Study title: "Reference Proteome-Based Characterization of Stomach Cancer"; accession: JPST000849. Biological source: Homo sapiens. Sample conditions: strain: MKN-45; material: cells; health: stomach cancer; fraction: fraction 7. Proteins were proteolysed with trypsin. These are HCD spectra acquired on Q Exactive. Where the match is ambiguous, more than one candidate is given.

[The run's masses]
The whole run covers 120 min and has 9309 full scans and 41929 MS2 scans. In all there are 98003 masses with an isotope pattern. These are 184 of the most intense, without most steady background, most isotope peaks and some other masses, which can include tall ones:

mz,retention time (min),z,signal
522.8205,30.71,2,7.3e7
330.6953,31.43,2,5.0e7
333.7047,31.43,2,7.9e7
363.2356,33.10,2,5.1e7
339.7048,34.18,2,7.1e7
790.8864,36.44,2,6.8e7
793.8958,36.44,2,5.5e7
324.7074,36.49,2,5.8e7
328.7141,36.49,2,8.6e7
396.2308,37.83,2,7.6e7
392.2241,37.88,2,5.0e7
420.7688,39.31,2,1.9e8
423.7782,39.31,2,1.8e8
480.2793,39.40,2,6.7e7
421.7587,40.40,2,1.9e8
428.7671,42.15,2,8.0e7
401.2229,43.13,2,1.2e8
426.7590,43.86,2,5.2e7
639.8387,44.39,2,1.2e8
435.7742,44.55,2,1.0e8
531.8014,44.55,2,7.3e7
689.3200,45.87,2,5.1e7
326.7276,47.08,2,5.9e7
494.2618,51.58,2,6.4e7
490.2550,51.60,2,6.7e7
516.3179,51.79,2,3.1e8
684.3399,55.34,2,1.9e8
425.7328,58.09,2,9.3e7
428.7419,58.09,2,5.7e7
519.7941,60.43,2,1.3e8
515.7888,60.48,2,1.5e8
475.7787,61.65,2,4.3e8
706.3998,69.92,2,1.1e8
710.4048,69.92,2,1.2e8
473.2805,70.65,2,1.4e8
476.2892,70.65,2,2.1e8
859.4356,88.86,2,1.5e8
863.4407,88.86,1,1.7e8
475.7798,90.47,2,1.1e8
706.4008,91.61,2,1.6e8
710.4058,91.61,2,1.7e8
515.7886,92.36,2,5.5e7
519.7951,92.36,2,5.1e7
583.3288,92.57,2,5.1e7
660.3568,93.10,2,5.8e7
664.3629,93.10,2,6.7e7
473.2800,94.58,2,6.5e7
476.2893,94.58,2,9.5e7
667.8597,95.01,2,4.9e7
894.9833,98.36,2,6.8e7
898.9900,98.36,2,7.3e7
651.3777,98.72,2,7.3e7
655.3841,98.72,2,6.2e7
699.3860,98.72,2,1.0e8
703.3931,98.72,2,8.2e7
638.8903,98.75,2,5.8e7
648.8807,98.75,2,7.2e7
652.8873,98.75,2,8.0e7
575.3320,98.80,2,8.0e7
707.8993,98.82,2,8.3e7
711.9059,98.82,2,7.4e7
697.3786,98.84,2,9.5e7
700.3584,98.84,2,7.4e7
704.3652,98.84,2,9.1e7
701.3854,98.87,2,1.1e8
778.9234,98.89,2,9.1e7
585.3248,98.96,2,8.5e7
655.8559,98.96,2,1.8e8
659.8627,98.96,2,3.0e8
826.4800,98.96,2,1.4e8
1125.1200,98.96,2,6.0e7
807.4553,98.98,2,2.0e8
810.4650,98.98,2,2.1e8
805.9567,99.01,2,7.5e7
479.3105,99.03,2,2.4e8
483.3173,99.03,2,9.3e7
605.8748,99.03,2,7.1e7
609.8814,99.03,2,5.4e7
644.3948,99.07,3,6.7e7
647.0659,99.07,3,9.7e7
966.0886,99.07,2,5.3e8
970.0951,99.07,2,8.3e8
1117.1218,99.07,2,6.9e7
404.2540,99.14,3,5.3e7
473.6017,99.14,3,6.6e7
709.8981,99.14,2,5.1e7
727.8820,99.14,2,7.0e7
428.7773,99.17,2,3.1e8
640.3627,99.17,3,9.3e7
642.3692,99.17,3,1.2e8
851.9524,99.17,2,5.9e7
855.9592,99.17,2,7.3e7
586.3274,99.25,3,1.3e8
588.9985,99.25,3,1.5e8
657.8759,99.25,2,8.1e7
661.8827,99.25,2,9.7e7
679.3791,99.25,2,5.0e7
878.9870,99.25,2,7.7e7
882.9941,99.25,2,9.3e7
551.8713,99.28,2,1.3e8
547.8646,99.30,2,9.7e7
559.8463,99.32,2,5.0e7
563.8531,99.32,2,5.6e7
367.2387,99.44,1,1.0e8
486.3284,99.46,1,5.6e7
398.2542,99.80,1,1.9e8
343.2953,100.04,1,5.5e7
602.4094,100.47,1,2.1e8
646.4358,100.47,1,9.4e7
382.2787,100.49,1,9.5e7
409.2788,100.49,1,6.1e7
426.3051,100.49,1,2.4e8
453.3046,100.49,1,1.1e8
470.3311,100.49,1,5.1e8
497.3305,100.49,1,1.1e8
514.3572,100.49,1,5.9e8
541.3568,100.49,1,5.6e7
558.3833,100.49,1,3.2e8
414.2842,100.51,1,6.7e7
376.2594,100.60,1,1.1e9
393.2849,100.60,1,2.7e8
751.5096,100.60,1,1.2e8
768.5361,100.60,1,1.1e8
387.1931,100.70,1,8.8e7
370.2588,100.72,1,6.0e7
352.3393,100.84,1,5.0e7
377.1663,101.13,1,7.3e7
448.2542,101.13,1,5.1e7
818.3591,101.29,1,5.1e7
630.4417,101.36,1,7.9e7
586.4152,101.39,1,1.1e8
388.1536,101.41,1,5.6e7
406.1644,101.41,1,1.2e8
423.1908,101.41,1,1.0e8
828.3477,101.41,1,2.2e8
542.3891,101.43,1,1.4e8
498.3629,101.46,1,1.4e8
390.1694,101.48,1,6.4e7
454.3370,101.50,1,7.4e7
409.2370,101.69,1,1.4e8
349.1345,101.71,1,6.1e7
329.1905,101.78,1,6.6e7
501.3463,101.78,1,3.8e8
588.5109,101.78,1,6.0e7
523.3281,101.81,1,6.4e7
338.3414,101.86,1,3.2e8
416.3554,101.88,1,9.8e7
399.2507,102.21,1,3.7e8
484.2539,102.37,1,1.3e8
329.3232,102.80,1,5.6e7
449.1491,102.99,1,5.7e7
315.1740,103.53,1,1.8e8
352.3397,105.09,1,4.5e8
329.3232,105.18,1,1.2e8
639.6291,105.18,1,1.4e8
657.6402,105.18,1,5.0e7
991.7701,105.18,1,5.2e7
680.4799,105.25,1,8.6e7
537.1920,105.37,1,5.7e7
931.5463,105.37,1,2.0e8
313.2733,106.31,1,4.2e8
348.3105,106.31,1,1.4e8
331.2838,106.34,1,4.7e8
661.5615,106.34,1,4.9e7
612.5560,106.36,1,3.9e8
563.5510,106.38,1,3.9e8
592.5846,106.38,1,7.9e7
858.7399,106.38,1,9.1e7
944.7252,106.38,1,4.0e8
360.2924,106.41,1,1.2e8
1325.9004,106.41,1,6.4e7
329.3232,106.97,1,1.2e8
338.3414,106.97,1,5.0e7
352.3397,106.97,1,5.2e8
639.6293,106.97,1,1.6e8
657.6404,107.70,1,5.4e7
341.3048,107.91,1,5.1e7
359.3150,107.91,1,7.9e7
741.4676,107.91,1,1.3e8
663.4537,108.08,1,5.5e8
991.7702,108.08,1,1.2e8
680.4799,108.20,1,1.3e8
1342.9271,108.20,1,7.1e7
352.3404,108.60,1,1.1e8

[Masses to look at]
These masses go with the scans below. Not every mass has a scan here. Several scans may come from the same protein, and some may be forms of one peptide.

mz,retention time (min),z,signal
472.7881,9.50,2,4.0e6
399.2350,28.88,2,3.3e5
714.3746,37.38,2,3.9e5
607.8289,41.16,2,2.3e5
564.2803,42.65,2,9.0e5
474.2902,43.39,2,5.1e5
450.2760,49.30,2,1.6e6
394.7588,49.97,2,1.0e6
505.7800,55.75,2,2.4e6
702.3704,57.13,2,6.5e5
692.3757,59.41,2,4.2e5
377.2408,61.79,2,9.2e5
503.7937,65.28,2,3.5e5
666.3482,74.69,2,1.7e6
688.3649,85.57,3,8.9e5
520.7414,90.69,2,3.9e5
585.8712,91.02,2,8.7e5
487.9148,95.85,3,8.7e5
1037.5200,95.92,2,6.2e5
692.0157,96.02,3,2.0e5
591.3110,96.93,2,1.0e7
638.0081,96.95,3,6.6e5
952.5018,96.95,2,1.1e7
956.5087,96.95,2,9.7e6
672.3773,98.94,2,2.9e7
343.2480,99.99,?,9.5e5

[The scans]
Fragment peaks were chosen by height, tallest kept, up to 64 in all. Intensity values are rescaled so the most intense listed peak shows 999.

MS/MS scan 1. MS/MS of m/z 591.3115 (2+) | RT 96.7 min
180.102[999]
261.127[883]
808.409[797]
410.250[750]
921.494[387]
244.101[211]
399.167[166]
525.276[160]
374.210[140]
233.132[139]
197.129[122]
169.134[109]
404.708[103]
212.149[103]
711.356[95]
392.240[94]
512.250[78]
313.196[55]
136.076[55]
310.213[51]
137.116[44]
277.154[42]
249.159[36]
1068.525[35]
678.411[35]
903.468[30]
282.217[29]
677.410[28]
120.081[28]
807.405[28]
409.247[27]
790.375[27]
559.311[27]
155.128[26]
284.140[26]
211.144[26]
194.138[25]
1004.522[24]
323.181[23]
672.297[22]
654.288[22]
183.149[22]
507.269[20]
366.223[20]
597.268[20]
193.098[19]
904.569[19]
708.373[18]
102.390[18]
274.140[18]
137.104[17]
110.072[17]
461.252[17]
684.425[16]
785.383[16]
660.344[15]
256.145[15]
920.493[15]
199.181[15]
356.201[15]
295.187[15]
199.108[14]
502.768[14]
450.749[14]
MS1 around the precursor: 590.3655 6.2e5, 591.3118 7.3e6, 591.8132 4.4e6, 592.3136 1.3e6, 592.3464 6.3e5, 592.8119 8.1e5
ID: IM(+15.99)LPWDPTGK(+8.01) (prob. 99%)
Protein: Small ribosomal subunit protein uS3 (RPS3, P23396)
Matched peaks:
137.116: y1-H2O
155.128: y1
183.149: LP-CO internal
194.138: y2-H2O
197.129: b2-CH4SO
199.108: PT internal
211.144: LP internal
212.149: y2
233.132: a2
256.145: PW-CO internal
261.127: b2
284.140: PW internal
295.187: y3-H2O
310.213: b3-CH4SO
313.196: y3
356.201: b3-H2O
374.210: b3
392.240: y4-H2O
399.167: PWD internal
404.708: y7^2
410.250: y4
461.252: y8^2
507.269: y5-H2O
512.250: LPWD internal
525.276: y5
559.311: parent-CH4SO^2
597.268: PWDPT internal
654.288: PWDPTG internal
708.373: b6-CH4SO
711.356: y6
808.409: y7
921.494: y8
1068.525: y9

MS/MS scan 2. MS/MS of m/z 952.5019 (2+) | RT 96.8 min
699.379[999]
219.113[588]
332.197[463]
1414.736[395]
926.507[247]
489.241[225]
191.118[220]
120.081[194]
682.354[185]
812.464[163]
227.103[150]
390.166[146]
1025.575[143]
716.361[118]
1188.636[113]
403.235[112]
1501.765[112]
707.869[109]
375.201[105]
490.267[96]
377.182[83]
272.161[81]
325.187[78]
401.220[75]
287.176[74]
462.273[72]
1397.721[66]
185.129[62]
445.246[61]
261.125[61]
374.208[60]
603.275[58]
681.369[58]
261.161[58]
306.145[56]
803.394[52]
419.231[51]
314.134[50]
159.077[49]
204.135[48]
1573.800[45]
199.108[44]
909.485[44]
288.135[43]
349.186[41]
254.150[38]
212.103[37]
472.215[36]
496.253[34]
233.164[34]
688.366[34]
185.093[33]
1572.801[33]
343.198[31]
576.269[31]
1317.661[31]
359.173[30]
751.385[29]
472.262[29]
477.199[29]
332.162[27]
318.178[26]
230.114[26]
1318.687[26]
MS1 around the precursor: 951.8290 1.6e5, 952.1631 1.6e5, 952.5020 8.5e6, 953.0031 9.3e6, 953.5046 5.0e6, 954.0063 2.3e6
ID: AFLASPEYVNLPINGNGK (prob. 99%)
Protein: Glutathione S-transferase P (GSTP1, P09211)
Matched peaks:
120.081: imm. F
159.077: AS internal
185.093: SP internal
185.129: LA internal
191.118: a2
199.108: PE-CO internal
204.135: y2
219.113: b2
227.103: PE internal
233.164: FL-CO internal
254.150: LAS-H2O internal
261.161: FL internal
272.161: LAS internal
314.134: SPE internal
318.178: y3
325.187: NLP internal
332.197: b3
375.201: y4
377.182: YVN internal
390.166: PEY internal
403.235: b4
419.231: FLAS internal
462.273: a5
472.215: y5-NH3
477.199: SPEY internal
489.241: y5
490.267: b5
496.253: PINGN internal
603.275: PEYVN internal
682.354: y7-NH3
688.366: a7
699.379: y7
707.869: y13^2
716.361: b7
751.385: y14^2
812.464: y8
909.485: y9-NH3
926.507: y9
1025.575: y10
1188.636: y11
1414.736: y13
1501.765: y14
1572.801: y15
1573.800: y15+i

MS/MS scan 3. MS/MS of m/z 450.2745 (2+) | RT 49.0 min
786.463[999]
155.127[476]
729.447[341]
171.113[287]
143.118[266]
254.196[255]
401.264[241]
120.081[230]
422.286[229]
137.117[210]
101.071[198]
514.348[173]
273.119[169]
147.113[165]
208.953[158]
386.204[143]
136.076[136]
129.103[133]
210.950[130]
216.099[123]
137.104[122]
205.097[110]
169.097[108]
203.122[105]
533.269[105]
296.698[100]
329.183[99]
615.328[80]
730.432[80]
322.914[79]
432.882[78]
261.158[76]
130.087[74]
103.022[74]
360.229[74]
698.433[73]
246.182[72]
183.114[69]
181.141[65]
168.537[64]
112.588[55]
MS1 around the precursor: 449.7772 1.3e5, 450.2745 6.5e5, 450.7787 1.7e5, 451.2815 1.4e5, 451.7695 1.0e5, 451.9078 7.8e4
ID: LGSQIFVK(+8.01) (prob. 99%)
Protein: Tight junction protein 2 (TJP2, Q9UDY2)
Matched peaks:
101.071: imm. Q
120.081: imm. F
137.117: y1-H2O
143.118: a2
155.127: y1
171.113: b2
216.099: SQ internal
254.196: y2
261.158: IF internal
273.119: GSQ internal
329.183: SQI internal
360.229: IFV internal
386.204: b4
401.264: y3
514.348: y4
729.447: y6
786.463: y7

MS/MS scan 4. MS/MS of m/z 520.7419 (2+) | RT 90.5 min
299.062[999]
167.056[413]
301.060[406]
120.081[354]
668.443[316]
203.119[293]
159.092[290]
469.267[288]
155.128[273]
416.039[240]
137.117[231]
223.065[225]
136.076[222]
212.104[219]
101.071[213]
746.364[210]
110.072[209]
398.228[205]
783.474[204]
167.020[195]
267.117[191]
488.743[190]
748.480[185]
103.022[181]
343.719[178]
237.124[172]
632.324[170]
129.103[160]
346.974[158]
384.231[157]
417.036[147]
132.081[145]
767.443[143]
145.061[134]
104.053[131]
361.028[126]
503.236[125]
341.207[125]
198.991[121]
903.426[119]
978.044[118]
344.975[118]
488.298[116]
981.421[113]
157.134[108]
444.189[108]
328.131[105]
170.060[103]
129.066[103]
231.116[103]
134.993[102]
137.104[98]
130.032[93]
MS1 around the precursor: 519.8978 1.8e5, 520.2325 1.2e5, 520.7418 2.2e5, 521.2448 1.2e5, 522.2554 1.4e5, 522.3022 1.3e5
ID: M(+15.99)FNYAGWK(+8.01) (prob. 99%)
Protein: Ceramide synthase 2 (CERS2, Q96G23)
Matched peaks:
104.053: imm. M
120.081: imm. F
136.076: imm. Y
137.117: y1-H2O
155.128: y1
159.092: imm. W
267.117: a2
341.207: y2
398.228: y3
469.267: y4
488.743: parent-CH4SO^2
632.324: y5
746.364: y6

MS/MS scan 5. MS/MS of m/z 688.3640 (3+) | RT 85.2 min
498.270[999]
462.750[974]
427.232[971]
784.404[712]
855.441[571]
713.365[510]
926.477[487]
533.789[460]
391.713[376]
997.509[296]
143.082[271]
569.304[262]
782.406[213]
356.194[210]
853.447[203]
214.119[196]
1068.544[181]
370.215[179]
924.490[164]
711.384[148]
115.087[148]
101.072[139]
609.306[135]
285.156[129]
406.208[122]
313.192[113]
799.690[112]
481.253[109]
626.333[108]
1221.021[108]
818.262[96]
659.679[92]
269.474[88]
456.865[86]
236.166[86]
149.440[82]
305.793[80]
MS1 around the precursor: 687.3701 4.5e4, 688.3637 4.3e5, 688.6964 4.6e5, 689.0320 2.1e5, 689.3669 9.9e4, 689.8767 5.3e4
ID: LAQQQAAAAAAAAAAASQQGSAK(+8.01) (prob. 99%)
Protein: F-box-like/WD repeat-containing protein TBL1XR1 (TBL1XR1, Q9BZK7)
Matched peaks:
101.072: imm. Q
115.087: AA-CO internal
143.082: AA internal
214.119: AAA internal
285.156: AAAA internal
313.192: b3
370.215: y4
481.253: y5-NH3
498.270: y5
569.304: b5
609.306: y6-NH3
626.333: y6
711.384: b7
713.365: y7
782.406: b8
784.404: y8
853.447: b9
855.441: y9
924.490: b10
926.477: y10
997.509: y11
1068.544: y12

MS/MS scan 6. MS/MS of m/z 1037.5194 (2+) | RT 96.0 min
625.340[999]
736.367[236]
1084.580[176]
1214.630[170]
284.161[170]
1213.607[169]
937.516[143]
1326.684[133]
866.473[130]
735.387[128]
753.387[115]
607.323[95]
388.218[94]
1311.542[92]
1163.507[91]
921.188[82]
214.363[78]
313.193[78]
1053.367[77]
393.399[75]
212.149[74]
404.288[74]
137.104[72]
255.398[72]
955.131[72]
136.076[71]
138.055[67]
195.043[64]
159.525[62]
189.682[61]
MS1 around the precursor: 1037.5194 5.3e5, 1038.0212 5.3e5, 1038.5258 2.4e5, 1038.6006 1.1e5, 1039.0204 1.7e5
ID: VTTMDAELEFAIQPNTTGK(+8.01) (prob. 90%)
Protein: Ezrin (EZR, P15311) (or a close relative)
Matched peaks:
212.149: y2
284.161: b3-H2O
313.193: y3
607.323: y11^2
625.340: y6
735.387: y7-H2O
736.367: y7-NH3
753.387: y7
866.473: y8
937.516: y9
1084.580: y10
1213.607: y11
1326.684: y12

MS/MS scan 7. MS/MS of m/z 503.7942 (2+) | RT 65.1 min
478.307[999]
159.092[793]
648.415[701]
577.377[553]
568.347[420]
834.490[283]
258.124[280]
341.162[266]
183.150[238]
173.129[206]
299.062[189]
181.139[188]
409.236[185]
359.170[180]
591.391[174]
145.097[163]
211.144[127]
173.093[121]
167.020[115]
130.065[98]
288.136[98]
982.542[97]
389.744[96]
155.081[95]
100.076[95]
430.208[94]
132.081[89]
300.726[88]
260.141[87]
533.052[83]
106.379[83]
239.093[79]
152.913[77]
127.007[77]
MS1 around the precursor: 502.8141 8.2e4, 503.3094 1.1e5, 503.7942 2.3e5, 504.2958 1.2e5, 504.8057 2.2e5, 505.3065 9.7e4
ID: ATWAVPTVR(+6.02) (prob. 99%)
Protein: Integrator complex assembly factor BRAT1 (BRAT1, Q6PJG6)
Matched peaks:
145.097: a2
155.081: b2-H2O
159.092: imm. W
173.093: b2
181.139: y1
258.124: WA internal
260.141: TW-CO internal
288.136: TW internal
341.162: b3-H2O
359.170: b3
409.236: y7-NH3^2
430.208: b4
478.307: y4
577.377: y5
648.415: y6
834.490: y7

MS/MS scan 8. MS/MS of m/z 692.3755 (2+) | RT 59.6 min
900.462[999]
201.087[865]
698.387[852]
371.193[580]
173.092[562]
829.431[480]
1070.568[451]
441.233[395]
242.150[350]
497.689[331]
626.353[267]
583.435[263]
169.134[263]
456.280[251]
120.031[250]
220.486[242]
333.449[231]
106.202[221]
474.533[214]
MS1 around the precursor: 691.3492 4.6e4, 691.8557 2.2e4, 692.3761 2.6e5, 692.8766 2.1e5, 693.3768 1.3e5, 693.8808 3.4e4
ID: AEIGIAMGSGTAVAK(+8.01) (prob. 90%)
Protein: Sarcoplasmic/endoplasmic reticulum calcium ATPase 2 (ATP2A2, P16615) (or a close relative)
Matched peaks:
173.092: a2
201.087: b2
242.150: GIA internal
371.193: b4
698.387: y8
829.431: y9
900.462: y10
1070.568: y12

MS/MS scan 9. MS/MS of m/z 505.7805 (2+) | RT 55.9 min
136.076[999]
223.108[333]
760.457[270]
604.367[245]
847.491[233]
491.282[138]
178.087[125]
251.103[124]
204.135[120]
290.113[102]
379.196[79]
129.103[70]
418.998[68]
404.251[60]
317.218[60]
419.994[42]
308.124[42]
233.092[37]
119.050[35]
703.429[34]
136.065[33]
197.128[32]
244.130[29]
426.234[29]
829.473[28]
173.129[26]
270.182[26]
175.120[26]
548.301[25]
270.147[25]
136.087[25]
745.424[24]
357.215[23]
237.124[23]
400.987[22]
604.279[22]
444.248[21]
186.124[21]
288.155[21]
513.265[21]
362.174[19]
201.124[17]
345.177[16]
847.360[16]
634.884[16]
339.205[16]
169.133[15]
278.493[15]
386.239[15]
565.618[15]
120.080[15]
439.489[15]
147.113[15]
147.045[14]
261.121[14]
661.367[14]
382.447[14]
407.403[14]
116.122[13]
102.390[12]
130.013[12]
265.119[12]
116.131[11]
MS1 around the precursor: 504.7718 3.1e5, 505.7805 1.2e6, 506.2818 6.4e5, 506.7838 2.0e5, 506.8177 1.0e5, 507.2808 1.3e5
ID: YSGVLSSIGK (prob. 99%)
Protein: Mitochondrial carrier homolog 1 (MTCH1, Q9NZJ7)
Matched peaks:
129.103: y1-H2O
136.076: imm. Y
147.113: y1
173.129: LS-CO internal
186.124: y2-H2O
201.124: LS internal
204.135: y2
223.108: a2
233.092: b2-H2O
244.130: SGV internal
251.103: b2
270.147: LSS-H2O internal
270.182: GVL internal
288.155: LSS internal
290.113: b3-H2O
308.124: b3
317.218: y3
345.177: SSIG internal
357.215: SGVL internal
386.239: y4-H2O
404.251: y4
491.282: y5
604.367: y6
703.429: y7
760.457: y8
829.473: y9-H2O
847.491: y9

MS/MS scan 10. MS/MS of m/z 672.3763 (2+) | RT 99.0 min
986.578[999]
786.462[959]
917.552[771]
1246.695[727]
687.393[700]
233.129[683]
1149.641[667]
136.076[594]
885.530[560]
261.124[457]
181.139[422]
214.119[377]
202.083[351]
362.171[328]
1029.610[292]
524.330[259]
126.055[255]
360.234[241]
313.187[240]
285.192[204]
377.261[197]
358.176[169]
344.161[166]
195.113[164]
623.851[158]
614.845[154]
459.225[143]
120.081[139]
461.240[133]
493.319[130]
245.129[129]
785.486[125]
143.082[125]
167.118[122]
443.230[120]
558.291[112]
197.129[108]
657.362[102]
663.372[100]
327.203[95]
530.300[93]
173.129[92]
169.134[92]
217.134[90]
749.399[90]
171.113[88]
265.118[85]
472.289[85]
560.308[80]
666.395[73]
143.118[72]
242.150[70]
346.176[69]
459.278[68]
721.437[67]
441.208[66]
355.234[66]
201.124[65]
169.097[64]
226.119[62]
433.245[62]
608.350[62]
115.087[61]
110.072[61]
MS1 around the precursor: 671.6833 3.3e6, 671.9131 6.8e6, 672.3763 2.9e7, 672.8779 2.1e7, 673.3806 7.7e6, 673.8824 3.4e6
ID: PPYTVVYFPVR(+6.02) (prob. 99%)
Protein: Glutathione S-transferase P (GSTP1, P09211)
Matched peaks:
120.081: imm. F
136.076: imm. Y
167.118: a2
169.134: PV-CO internal
173.129: TV-CO internal
181.139: y1
195.113: b2
197.129: PV internal
201.124: TV internal
217.134: FP-CO internal
233.129: PY-CO internal
245.129: FP internal
261.124: PY internal
265.118: YT internal
344.161: PYT-H2O internal
358.176: b3
360.234: y3-NH3
362.171: PYT internal
377.261: y3
459.225: b4
461.240: PYTV internal
524.330: y4
530.300: a5
558.291: b5
560.308: PYTVV internal
614.845: y10-H2O^2
623.851: y10^2
657.362: b6
663.372: parent-H2O^2
687.393: y5
786.462: y6
885.530: y7
986.578: y8
1149.641: y9
1246.695: y10

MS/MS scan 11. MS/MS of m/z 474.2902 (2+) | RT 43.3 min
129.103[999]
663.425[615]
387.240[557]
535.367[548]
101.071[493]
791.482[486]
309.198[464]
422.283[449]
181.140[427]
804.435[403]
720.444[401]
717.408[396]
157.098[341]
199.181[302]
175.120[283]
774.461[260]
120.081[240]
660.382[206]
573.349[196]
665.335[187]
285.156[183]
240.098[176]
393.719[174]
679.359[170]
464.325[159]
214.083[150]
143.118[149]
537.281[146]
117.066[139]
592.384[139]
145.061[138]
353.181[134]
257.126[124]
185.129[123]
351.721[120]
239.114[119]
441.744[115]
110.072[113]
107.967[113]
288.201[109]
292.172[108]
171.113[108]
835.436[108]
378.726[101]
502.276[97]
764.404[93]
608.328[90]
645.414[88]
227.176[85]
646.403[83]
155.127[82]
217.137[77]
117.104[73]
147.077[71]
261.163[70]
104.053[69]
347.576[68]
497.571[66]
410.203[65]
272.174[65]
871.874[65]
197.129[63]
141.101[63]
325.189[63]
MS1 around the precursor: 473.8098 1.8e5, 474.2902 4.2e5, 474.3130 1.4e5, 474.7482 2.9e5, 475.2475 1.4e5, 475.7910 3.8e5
ID: GVQQLIQR(+6.02) (prob. 99%)
Protein: Xaa-Pro aminopeptidase 3 (XPNPEP3, Q9NQH7)
Matched peaks:
101.071: imm. Q
129.103: a2
157.098: b2
181.140: y1
285.156: b3
292.172: y2-NH3
309.198: y2
422.283: y3
535.367: y4
646.403: y5-NH3
663.425: y5
774.461: y6-NH3
791.482: y6

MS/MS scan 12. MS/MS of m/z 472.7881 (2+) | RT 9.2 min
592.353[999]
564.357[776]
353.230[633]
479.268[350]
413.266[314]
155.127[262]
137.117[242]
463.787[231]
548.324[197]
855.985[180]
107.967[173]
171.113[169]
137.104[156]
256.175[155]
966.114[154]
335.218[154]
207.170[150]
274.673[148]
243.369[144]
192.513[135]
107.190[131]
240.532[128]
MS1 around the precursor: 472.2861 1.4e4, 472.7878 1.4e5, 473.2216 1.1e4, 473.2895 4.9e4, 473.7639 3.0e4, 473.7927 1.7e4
ID: no peptide assigned

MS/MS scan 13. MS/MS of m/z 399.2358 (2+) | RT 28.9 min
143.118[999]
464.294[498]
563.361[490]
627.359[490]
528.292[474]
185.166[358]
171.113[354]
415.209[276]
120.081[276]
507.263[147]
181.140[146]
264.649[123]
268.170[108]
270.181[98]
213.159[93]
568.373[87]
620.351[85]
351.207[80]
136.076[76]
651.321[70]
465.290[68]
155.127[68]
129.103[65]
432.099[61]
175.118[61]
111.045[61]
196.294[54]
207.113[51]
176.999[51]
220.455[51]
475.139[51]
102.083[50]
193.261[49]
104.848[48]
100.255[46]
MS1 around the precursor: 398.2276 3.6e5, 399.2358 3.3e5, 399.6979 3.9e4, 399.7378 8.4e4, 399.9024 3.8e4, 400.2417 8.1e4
ID: GLVLM(+15.99)SR(+6.02) (prob. 99%)
Protein: Calnexin (CANX, P27824)
Matched peaks:
143.118: a2
171.113: b2
181.140: y1
185.166: LV-CO internal
213.159: LV internal
264.649: y4^2
268.170: y2
270.181: b3
351.207: y3-CH4SO
415.209: y3
464.294: y4-CH4SO
528.292: y4
563.361: y5-CH4SO
627.359: y5

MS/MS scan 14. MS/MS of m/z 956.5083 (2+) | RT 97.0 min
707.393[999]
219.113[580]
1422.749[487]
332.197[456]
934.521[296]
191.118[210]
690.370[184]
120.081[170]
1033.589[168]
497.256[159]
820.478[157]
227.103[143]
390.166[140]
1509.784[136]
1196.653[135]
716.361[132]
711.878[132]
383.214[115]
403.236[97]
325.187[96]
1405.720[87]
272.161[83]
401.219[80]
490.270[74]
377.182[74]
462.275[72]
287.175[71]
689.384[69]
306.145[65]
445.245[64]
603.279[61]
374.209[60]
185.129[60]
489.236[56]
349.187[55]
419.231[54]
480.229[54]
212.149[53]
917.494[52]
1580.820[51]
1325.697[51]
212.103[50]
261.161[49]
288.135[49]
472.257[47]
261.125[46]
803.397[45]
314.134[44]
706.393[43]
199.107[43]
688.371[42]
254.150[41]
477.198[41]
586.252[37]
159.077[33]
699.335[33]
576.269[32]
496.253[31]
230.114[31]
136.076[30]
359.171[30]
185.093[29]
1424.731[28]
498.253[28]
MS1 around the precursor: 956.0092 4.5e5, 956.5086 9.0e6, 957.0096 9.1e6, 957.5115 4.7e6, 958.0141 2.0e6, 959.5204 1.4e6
Against scan 2, the neutral mass is about 8.01 Da heavier. The peaks in common include scan 2's b2, b3, b4, b5 and b7. Shifted by that mass: scan 2's y2 to 212.149, y4 to 383.214, y5 to 497.256, y7 to 707.393, y8 to 820.478.
ID: AFLASPEYVNLPINGNGK(+8.01) (prob. 99%)
Protein: Glutathione S-transferase P (GSTP1, P09211)
Matched peaks:
120.081: imm. F
136.076: imm. Y
159.077: AS internal
185.093: SP internal
185.129: LA internal
191.118: a2
199.107: PE-CO internal
212.149: y2
219.113: b2
227.103: PE internal
254.150: LAS-H2O internal
261.161: FL internal
272.161: LAS internal
314.134: SPE internal
325.187: NLP internal
332.197: b3
377.182: YVN internal
383.214: y4
390.166: PEY internal
403.236: b4
419.231: FLAS internal
462.275: a5
472.257: b5-H2O
477.198: SPEY internal
480.229: y5-NH3
489.236: PEYV internal
490.270: b5
496.253: PINGN internal
497.256: y5
603.279: PEYVN internal
688.371: a7
690.370: y7-NH3
707.393: y7
711.878: y13^2
716.361: b7
820.478: y8
917.494: y9-NH3
934.521: y9
1033.589: y10
1196.653: y11
1325.697: y12
1405.720: y13-NH3
1422.749: y13
1509.784: y14
1580.820: y15

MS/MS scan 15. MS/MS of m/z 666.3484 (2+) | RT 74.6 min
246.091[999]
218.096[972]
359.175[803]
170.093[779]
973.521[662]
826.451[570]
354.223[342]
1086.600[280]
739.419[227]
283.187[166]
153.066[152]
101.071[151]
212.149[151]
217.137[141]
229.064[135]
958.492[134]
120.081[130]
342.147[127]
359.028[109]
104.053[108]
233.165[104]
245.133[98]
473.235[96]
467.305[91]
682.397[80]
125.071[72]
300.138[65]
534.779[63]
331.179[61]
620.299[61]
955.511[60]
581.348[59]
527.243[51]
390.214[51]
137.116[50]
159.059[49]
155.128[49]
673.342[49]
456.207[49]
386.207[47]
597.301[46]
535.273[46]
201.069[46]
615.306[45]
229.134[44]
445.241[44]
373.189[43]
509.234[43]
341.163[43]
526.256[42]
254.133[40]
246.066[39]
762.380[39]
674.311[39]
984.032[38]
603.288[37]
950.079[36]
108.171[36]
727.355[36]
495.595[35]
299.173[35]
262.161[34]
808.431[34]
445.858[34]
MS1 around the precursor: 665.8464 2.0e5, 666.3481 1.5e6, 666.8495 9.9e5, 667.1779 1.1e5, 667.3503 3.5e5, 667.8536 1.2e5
ID: NMLFSGTNIAAGK(+8.01) (prob. 99%)
Protein: Sarcoplasmic/endoplasmic reticulum calcium ATPase 2 (ATP2A2, P16615) (or a close relative)
Matched peaks:
104.053: imm. M
120.081: imm. F
137.116: y1-H2O
155.128: y1
212.149: y2
217.137: ML-CO internal
218.096: a2
229.064: b2-NH3
245.133: ML internal
246.091: b2
283.187: y3
299.173: NIA internal
331.179: a3
341.163: b3-H2O
342.147: b3-NH3
354.223: y4
359.175: b3
386.207: GTNI internal
467.305: y5
581.348: y6
682.397: y7
739.419: y8
826.451: y9
955.511: y10-H2O
973.521: y10
1086.600: y11

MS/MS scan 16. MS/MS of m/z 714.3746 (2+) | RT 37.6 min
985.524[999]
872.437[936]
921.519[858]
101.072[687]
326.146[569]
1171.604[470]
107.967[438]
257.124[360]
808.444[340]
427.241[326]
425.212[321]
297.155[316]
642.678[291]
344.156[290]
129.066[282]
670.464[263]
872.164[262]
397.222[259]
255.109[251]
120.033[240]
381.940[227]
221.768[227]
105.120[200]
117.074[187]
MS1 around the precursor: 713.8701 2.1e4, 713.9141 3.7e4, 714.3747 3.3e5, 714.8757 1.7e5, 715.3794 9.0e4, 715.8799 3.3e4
ID: AGQSVIGLQM(+15.99)GTNK(+8.01) (prob. 90%)
Protein: Calponin-3 (CNN3, Q15417)
Matched peaks:
101.072: a2
129.066: b2
257.124: b3
326.146: b4-H2O
344.156: b4
425.212: b5-H2O
427.241: y4
808.444: y8-CH4SO
872.437: y8
921.519: y9-CH4SO
985.524: y9

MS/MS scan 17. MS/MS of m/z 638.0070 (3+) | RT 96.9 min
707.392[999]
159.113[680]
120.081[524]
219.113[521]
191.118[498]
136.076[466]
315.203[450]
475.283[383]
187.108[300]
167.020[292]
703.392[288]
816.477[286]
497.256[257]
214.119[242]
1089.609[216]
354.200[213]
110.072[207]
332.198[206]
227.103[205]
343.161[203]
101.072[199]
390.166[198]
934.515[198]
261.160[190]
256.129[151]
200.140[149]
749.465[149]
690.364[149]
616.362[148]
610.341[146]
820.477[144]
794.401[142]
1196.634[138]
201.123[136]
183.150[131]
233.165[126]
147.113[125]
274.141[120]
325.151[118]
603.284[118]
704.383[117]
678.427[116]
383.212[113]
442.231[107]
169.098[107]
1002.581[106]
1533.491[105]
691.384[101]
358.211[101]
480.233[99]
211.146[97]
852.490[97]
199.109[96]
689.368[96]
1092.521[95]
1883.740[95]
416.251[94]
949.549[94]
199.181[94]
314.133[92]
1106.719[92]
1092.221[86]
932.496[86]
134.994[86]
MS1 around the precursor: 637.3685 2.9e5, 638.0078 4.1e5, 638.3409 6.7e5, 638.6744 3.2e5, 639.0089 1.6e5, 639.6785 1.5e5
The same neutral mass as scan 14, in a different charge state and at about the same time. Recurring here: that scan's b2, b3, y4, y5, y7, y8 and y9.
ID: AFLASPEYVNLPINGNGK(+8.01) (prob. 99%)
Protein: Glutathione S-transferase P (GSTP1, P09211)
Matched peaks:
120.081: imm. F
136.076: imm. Y
191.118: a2
219.113: b2
256.129: ASP internal
314.133: SPE internal
332.198: b3
354.200: y7^2
383.212: y4
390.166: PEY internal
480.233: y5-NH3
497.256: y5
610.341: y6
690.364: y7-NH3
707.392: y7
820.477: y8
934.515: y9

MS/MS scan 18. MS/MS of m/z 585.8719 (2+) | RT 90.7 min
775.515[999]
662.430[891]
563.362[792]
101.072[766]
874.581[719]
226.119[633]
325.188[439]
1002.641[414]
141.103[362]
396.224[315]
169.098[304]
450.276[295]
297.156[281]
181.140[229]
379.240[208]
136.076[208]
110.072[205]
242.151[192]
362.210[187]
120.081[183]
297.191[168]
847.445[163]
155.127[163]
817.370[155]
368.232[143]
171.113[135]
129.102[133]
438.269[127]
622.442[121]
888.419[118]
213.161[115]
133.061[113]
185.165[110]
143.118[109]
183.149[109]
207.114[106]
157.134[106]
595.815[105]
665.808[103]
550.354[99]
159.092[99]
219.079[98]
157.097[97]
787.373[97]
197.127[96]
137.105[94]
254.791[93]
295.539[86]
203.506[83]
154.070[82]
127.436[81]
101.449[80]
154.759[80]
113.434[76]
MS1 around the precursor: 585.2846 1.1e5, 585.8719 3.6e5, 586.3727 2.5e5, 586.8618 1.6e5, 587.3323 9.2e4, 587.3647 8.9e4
ID: APQVLVLAPTR(+6.02) (prob. 99%)
Protein: Nucleolar RNA helicase 2 (DDX21, Q9NR30)
Matched peaks:
101.072: imm. Q
141.103: a2
169.098: b2
181.140: y1
185.165: VL-CO internal
213.161: VL internal
226.119: PQ internal
297.156: b3
325.188: PQV internal
362.210: y3-NH3
368.232: a4
379.240: y3
396.224: b4
438.269: PQVL internal
450.276: y4
550.354: y10^2
563.362: y5
662.430: y6
775.515: y7
874.581: y8
1002.641: y9

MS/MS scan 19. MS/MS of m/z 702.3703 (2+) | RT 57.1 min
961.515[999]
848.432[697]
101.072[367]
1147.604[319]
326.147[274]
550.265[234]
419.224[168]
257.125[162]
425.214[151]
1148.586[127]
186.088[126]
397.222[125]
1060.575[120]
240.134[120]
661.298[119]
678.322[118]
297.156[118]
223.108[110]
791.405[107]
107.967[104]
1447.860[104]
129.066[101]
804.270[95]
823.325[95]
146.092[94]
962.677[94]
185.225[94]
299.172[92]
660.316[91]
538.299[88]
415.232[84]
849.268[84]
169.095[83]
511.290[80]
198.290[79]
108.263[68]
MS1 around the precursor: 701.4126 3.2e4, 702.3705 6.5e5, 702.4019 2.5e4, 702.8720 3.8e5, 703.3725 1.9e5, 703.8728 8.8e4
Compared with scan 16, the neutral mass is about 24.01 Da lighter. Recurring here: scan 16's b2 and b3. Shifted by that mass: that scan's y8 to 848.432, y9 to 961.515.
ID: AGQSVIGLQMGTNK (prob. 99%)
Protein: Calponin-3 (CNN3, Q15417)
Matched peaks:
101.072: a2
129.066: b2
186.088: GQ internal
257.125: b3
299.172: GLQ internal
326.147: b4-H2O
419.224: y4
425.214: b5-H2O
538.299: b6-H2O
550.265: y5
660.316: y6-H2O
661.298: y6-NH3
678.322: y6
791.405: y7
848.432: y8
961.515: y9
1060.575: y10
1147.604: y11

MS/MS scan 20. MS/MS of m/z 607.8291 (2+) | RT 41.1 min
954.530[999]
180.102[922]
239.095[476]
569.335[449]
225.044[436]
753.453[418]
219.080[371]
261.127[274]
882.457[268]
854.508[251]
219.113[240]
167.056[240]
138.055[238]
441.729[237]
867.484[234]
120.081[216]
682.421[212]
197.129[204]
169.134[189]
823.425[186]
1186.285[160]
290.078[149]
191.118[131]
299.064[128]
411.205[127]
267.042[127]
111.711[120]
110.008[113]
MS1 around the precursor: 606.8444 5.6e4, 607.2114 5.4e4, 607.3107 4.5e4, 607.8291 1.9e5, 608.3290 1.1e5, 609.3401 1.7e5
ID: LM(+15.99)SNALSTVTR(+6.02) (prob. 99%)
Protein: Mitochondrial carrier homolog 1 (MTCH1, Q9NZJ7)
Matched peaks:
197.129: b2-CH4SO
261.127: b2
569.335: y5
682.421: y6
753.453: y7
867.484: y8
954.530: y9

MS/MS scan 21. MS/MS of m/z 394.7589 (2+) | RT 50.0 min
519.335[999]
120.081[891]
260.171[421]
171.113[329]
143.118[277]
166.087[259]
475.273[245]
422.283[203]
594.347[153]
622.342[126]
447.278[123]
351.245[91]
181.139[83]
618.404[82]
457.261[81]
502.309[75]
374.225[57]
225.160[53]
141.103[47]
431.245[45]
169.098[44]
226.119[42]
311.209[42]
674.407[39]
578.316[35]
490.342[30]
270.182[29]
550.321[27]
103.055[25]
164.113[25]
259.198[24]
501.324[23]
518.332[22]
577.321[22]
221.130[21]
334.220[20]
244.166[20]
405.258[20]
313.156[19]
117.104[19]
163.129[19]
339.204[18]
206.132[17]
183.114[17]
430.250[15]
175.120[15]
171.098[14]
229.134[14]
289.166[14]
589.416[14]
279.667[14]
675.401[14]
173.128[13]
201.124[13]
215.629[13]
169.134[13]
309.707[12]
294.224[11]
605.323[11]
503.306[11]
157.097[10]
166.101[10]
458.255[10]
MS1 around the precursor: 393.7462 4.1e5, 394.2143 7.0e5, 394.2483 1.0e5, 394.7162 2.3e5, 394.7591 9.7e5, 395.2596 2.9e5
ID: GLVPAGIR(+6.02) (prob. 99%)
Protein: Mitochondrial dicarboxylate carrier (SLC25A10, Q9UBX3)
Matched peaks:
141.103: PA-CO internal
143.118: a2
163.129: y1-H2O
164.113: y1-NH3
169.098: PA internal
171.113: b2
181.139: y1
226.119: PAG internal
260.171: y5^2
270.182: b3
294.224: y2
309.707: y6^2
334.220: y3-NH3
339.204: PAGI internal
351.245: y3
405.258: y4-NH3
422.283: y4
502.309: y5-NH3
519.335: y5
618.404: y6

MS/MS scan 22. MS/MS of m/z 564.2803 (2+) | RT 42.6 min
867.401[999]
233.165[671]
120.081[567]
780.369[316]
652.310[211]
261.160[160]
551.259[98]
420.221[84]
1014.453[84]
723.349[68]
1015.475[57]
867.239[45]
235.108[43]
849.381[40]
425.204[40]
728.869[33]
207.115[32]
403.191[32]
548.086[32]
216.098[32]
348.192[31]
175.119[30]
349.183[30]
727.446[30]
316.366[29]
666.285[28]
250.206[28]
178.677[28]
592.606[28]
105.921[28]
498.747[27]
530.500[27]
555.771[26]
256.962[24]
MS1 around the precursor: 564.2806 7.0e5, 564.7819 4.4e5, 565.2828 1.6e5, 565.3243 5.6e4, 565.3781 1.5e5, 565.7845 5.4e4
ID: LFSGATMASSR (prob. 99%)
Protein: Mitochondrial dicarboxylate carrier (SLC25A10, Q9UBX3)
Matched peaks:
120.081: imm. F
175.119: y1
207.115: FS-CO internal
216.098: SGA internal
233.165: a2
235.108: FS internal
261.160: b2
348.192: b3
349.183: y3
403.191: y4-NH3
420.221: y4
551.259: y5
555.771: parent-NH3^2
652.310: y6
723.349: y7
780.369: y8
849.381: y9-H2O
867.401: y9

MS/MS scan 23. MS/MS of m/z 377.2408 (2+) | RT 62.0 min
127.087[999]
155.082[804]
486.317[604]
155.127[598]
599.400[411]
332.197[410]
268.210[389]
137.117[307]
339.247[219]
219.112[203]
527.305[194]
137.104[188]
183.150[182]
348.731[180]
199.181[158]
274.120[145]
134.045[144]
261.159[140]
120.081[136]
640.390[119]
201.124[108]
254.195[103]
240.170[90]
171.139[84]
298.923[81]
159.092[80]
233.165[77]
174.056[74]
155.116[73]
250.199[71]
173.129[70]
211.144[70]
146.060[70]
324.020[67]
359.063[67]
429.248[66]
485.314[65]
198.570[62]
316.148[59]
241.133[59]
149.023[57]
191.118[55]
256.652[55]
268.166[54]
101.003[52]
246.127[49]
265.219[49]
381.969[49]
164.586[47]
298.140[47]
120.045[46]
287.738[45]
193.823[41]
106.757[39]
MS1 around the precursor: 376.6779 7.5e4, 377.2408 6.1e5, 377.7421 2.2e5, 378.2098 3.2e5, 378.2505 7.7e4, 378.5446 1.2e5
ID: GPIFALK(+8.01) (prob. 99%)
Protein: F-box-like/WD repeat-containing protein TBL1XR1 (TBL1XR1, Q9BZK7) (or a close relative)
Matched peaks:
120.081: imm. F
127.087: a2
137.117: y1-H2O
155.082: b2
155.127: y1
183.150: PI-CO internal
191.118: FA-CO internal
211.144: PI internal
219.112: FA internal
233.165: IF-CO internal
240.170: a3
250.199: y2-H2O
261.159: IF internal
268.166: b3
268.210: y2
332.197: IFA internal
339.247: y3
348.731: y6^2
429.248: PIFA internal
486.317: y4
599.400: y5

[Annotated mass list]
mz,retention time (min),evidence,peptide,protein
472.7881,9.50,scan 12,unassigned,-
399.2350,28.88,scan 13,GLVLM(+15.99)SR(+6.02),CANX
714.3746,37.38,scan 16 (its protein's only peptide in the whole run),AGQSVIGLQM(+15.99)GTNK(+8.01),CNN3 (rests on one peptide)
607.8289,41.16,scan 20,LM(+15.99)SNALSTVTR(+6.02),MTCH1
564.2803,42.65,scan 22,LFSGATMASSR,SLC25A10
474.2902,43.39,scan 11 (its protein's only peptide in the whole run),GVQQLIQR(+6.02),XPNPEP3 (rests on one peptide)
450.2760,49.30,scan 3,LGSQIFVK(+8.01),TJP2
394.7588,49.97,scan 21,GLVPAGIR(+6.02),SLC25A10
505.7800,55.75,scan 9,YSGVLSSIGK,MTCH1
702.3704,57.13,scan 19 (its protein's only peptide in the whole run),AGQSVIGLQMGTNK,CNN3 (rests on one peptide)
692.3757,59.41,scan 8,AEIGIAMGSGTAVAK(+8.01),ATP2A2 (or a close relative)
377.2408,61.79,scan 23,GPIFALK(+8.01),TBL1XR1 (or a close relative)
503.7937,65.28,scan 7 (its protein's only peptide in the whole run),ATWAVPTVR(+6.02),BRAT1 (rests on one peptide)
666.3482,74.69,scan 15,NMLFSGTNIAAGK(+8.01),ATP2A2 (or a close relative)
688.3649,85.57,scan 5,LAQQQAAAAAAAAAAASQQGSAK(+8.01),TBL1XR1
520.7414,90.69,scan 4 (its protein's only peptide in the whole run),M(+15.99)FNYAGWK(+8.01),CERS2 (rests on one peptide)
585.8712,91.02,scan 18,APQVLVLAPTR(+6.02),DDX21
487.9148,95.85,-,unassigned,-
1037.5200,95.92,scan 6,VTTMDAELEFAIQPNTTGK(+8.01),EZR (or a close relative)
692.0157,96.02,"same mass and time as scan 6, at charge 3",VTTMDAELEFAIQPNTTGK(+8.01),EZR (or a close relative)
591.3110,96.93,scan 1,IM(+15.99)LPWDPTGK(+8.01),RPS3
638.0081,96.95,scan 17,AFLASPEYVNLPINGNGK(+8.01),GSTP1
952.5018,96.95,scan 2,AFLASPEYVNLPINGNGK,GSTP1
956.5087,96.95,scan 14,AFLASPEYVNLPINGNGK(+8.01),GSTP1
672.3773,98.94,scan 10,PPYTVVYFPVR(+6.02),GSTP1
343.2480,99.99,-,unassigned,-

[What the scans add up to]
- Scans 2, 10, 14 and 17: 2 peptides of Glutathione S-transferase P (GSTP1, P09211). These scans cover residues 2-12 and 192-209 of its 210 residues.
- Scans 5 and 23: 2 peptides of F-box-like/WD repeat-containing protein TBL1XR1 (TBL1XR1, Q9BZK7). These scans cover residues 103-125 and 267-273 of its 514 residues. 1 of the peptides could also come from a close relative.
- Scans 8 and 15: 2 peptides of Sarcoplasmic/endoplasmic reticulum calcium ATPase 2 (ATP2A2, P16615). These scans cover residues 206-218 and 713-727 of its 1042 residues. Each could also come from a close relative.
- Scans 9 and 20: 2 peptides of Mitochondrial carrier homolog 1 (MTCH1, Q9NZJ7). These scans cover residues 156-166 and 233-242 of its 389 residues.
- Scans 21 and 22: 2 peptides of Mitochondrial dicarboxylate carrier (SLC25A10, Q9UBX3). These scans cover residues 160-170 and 255-262 of its 287 residues.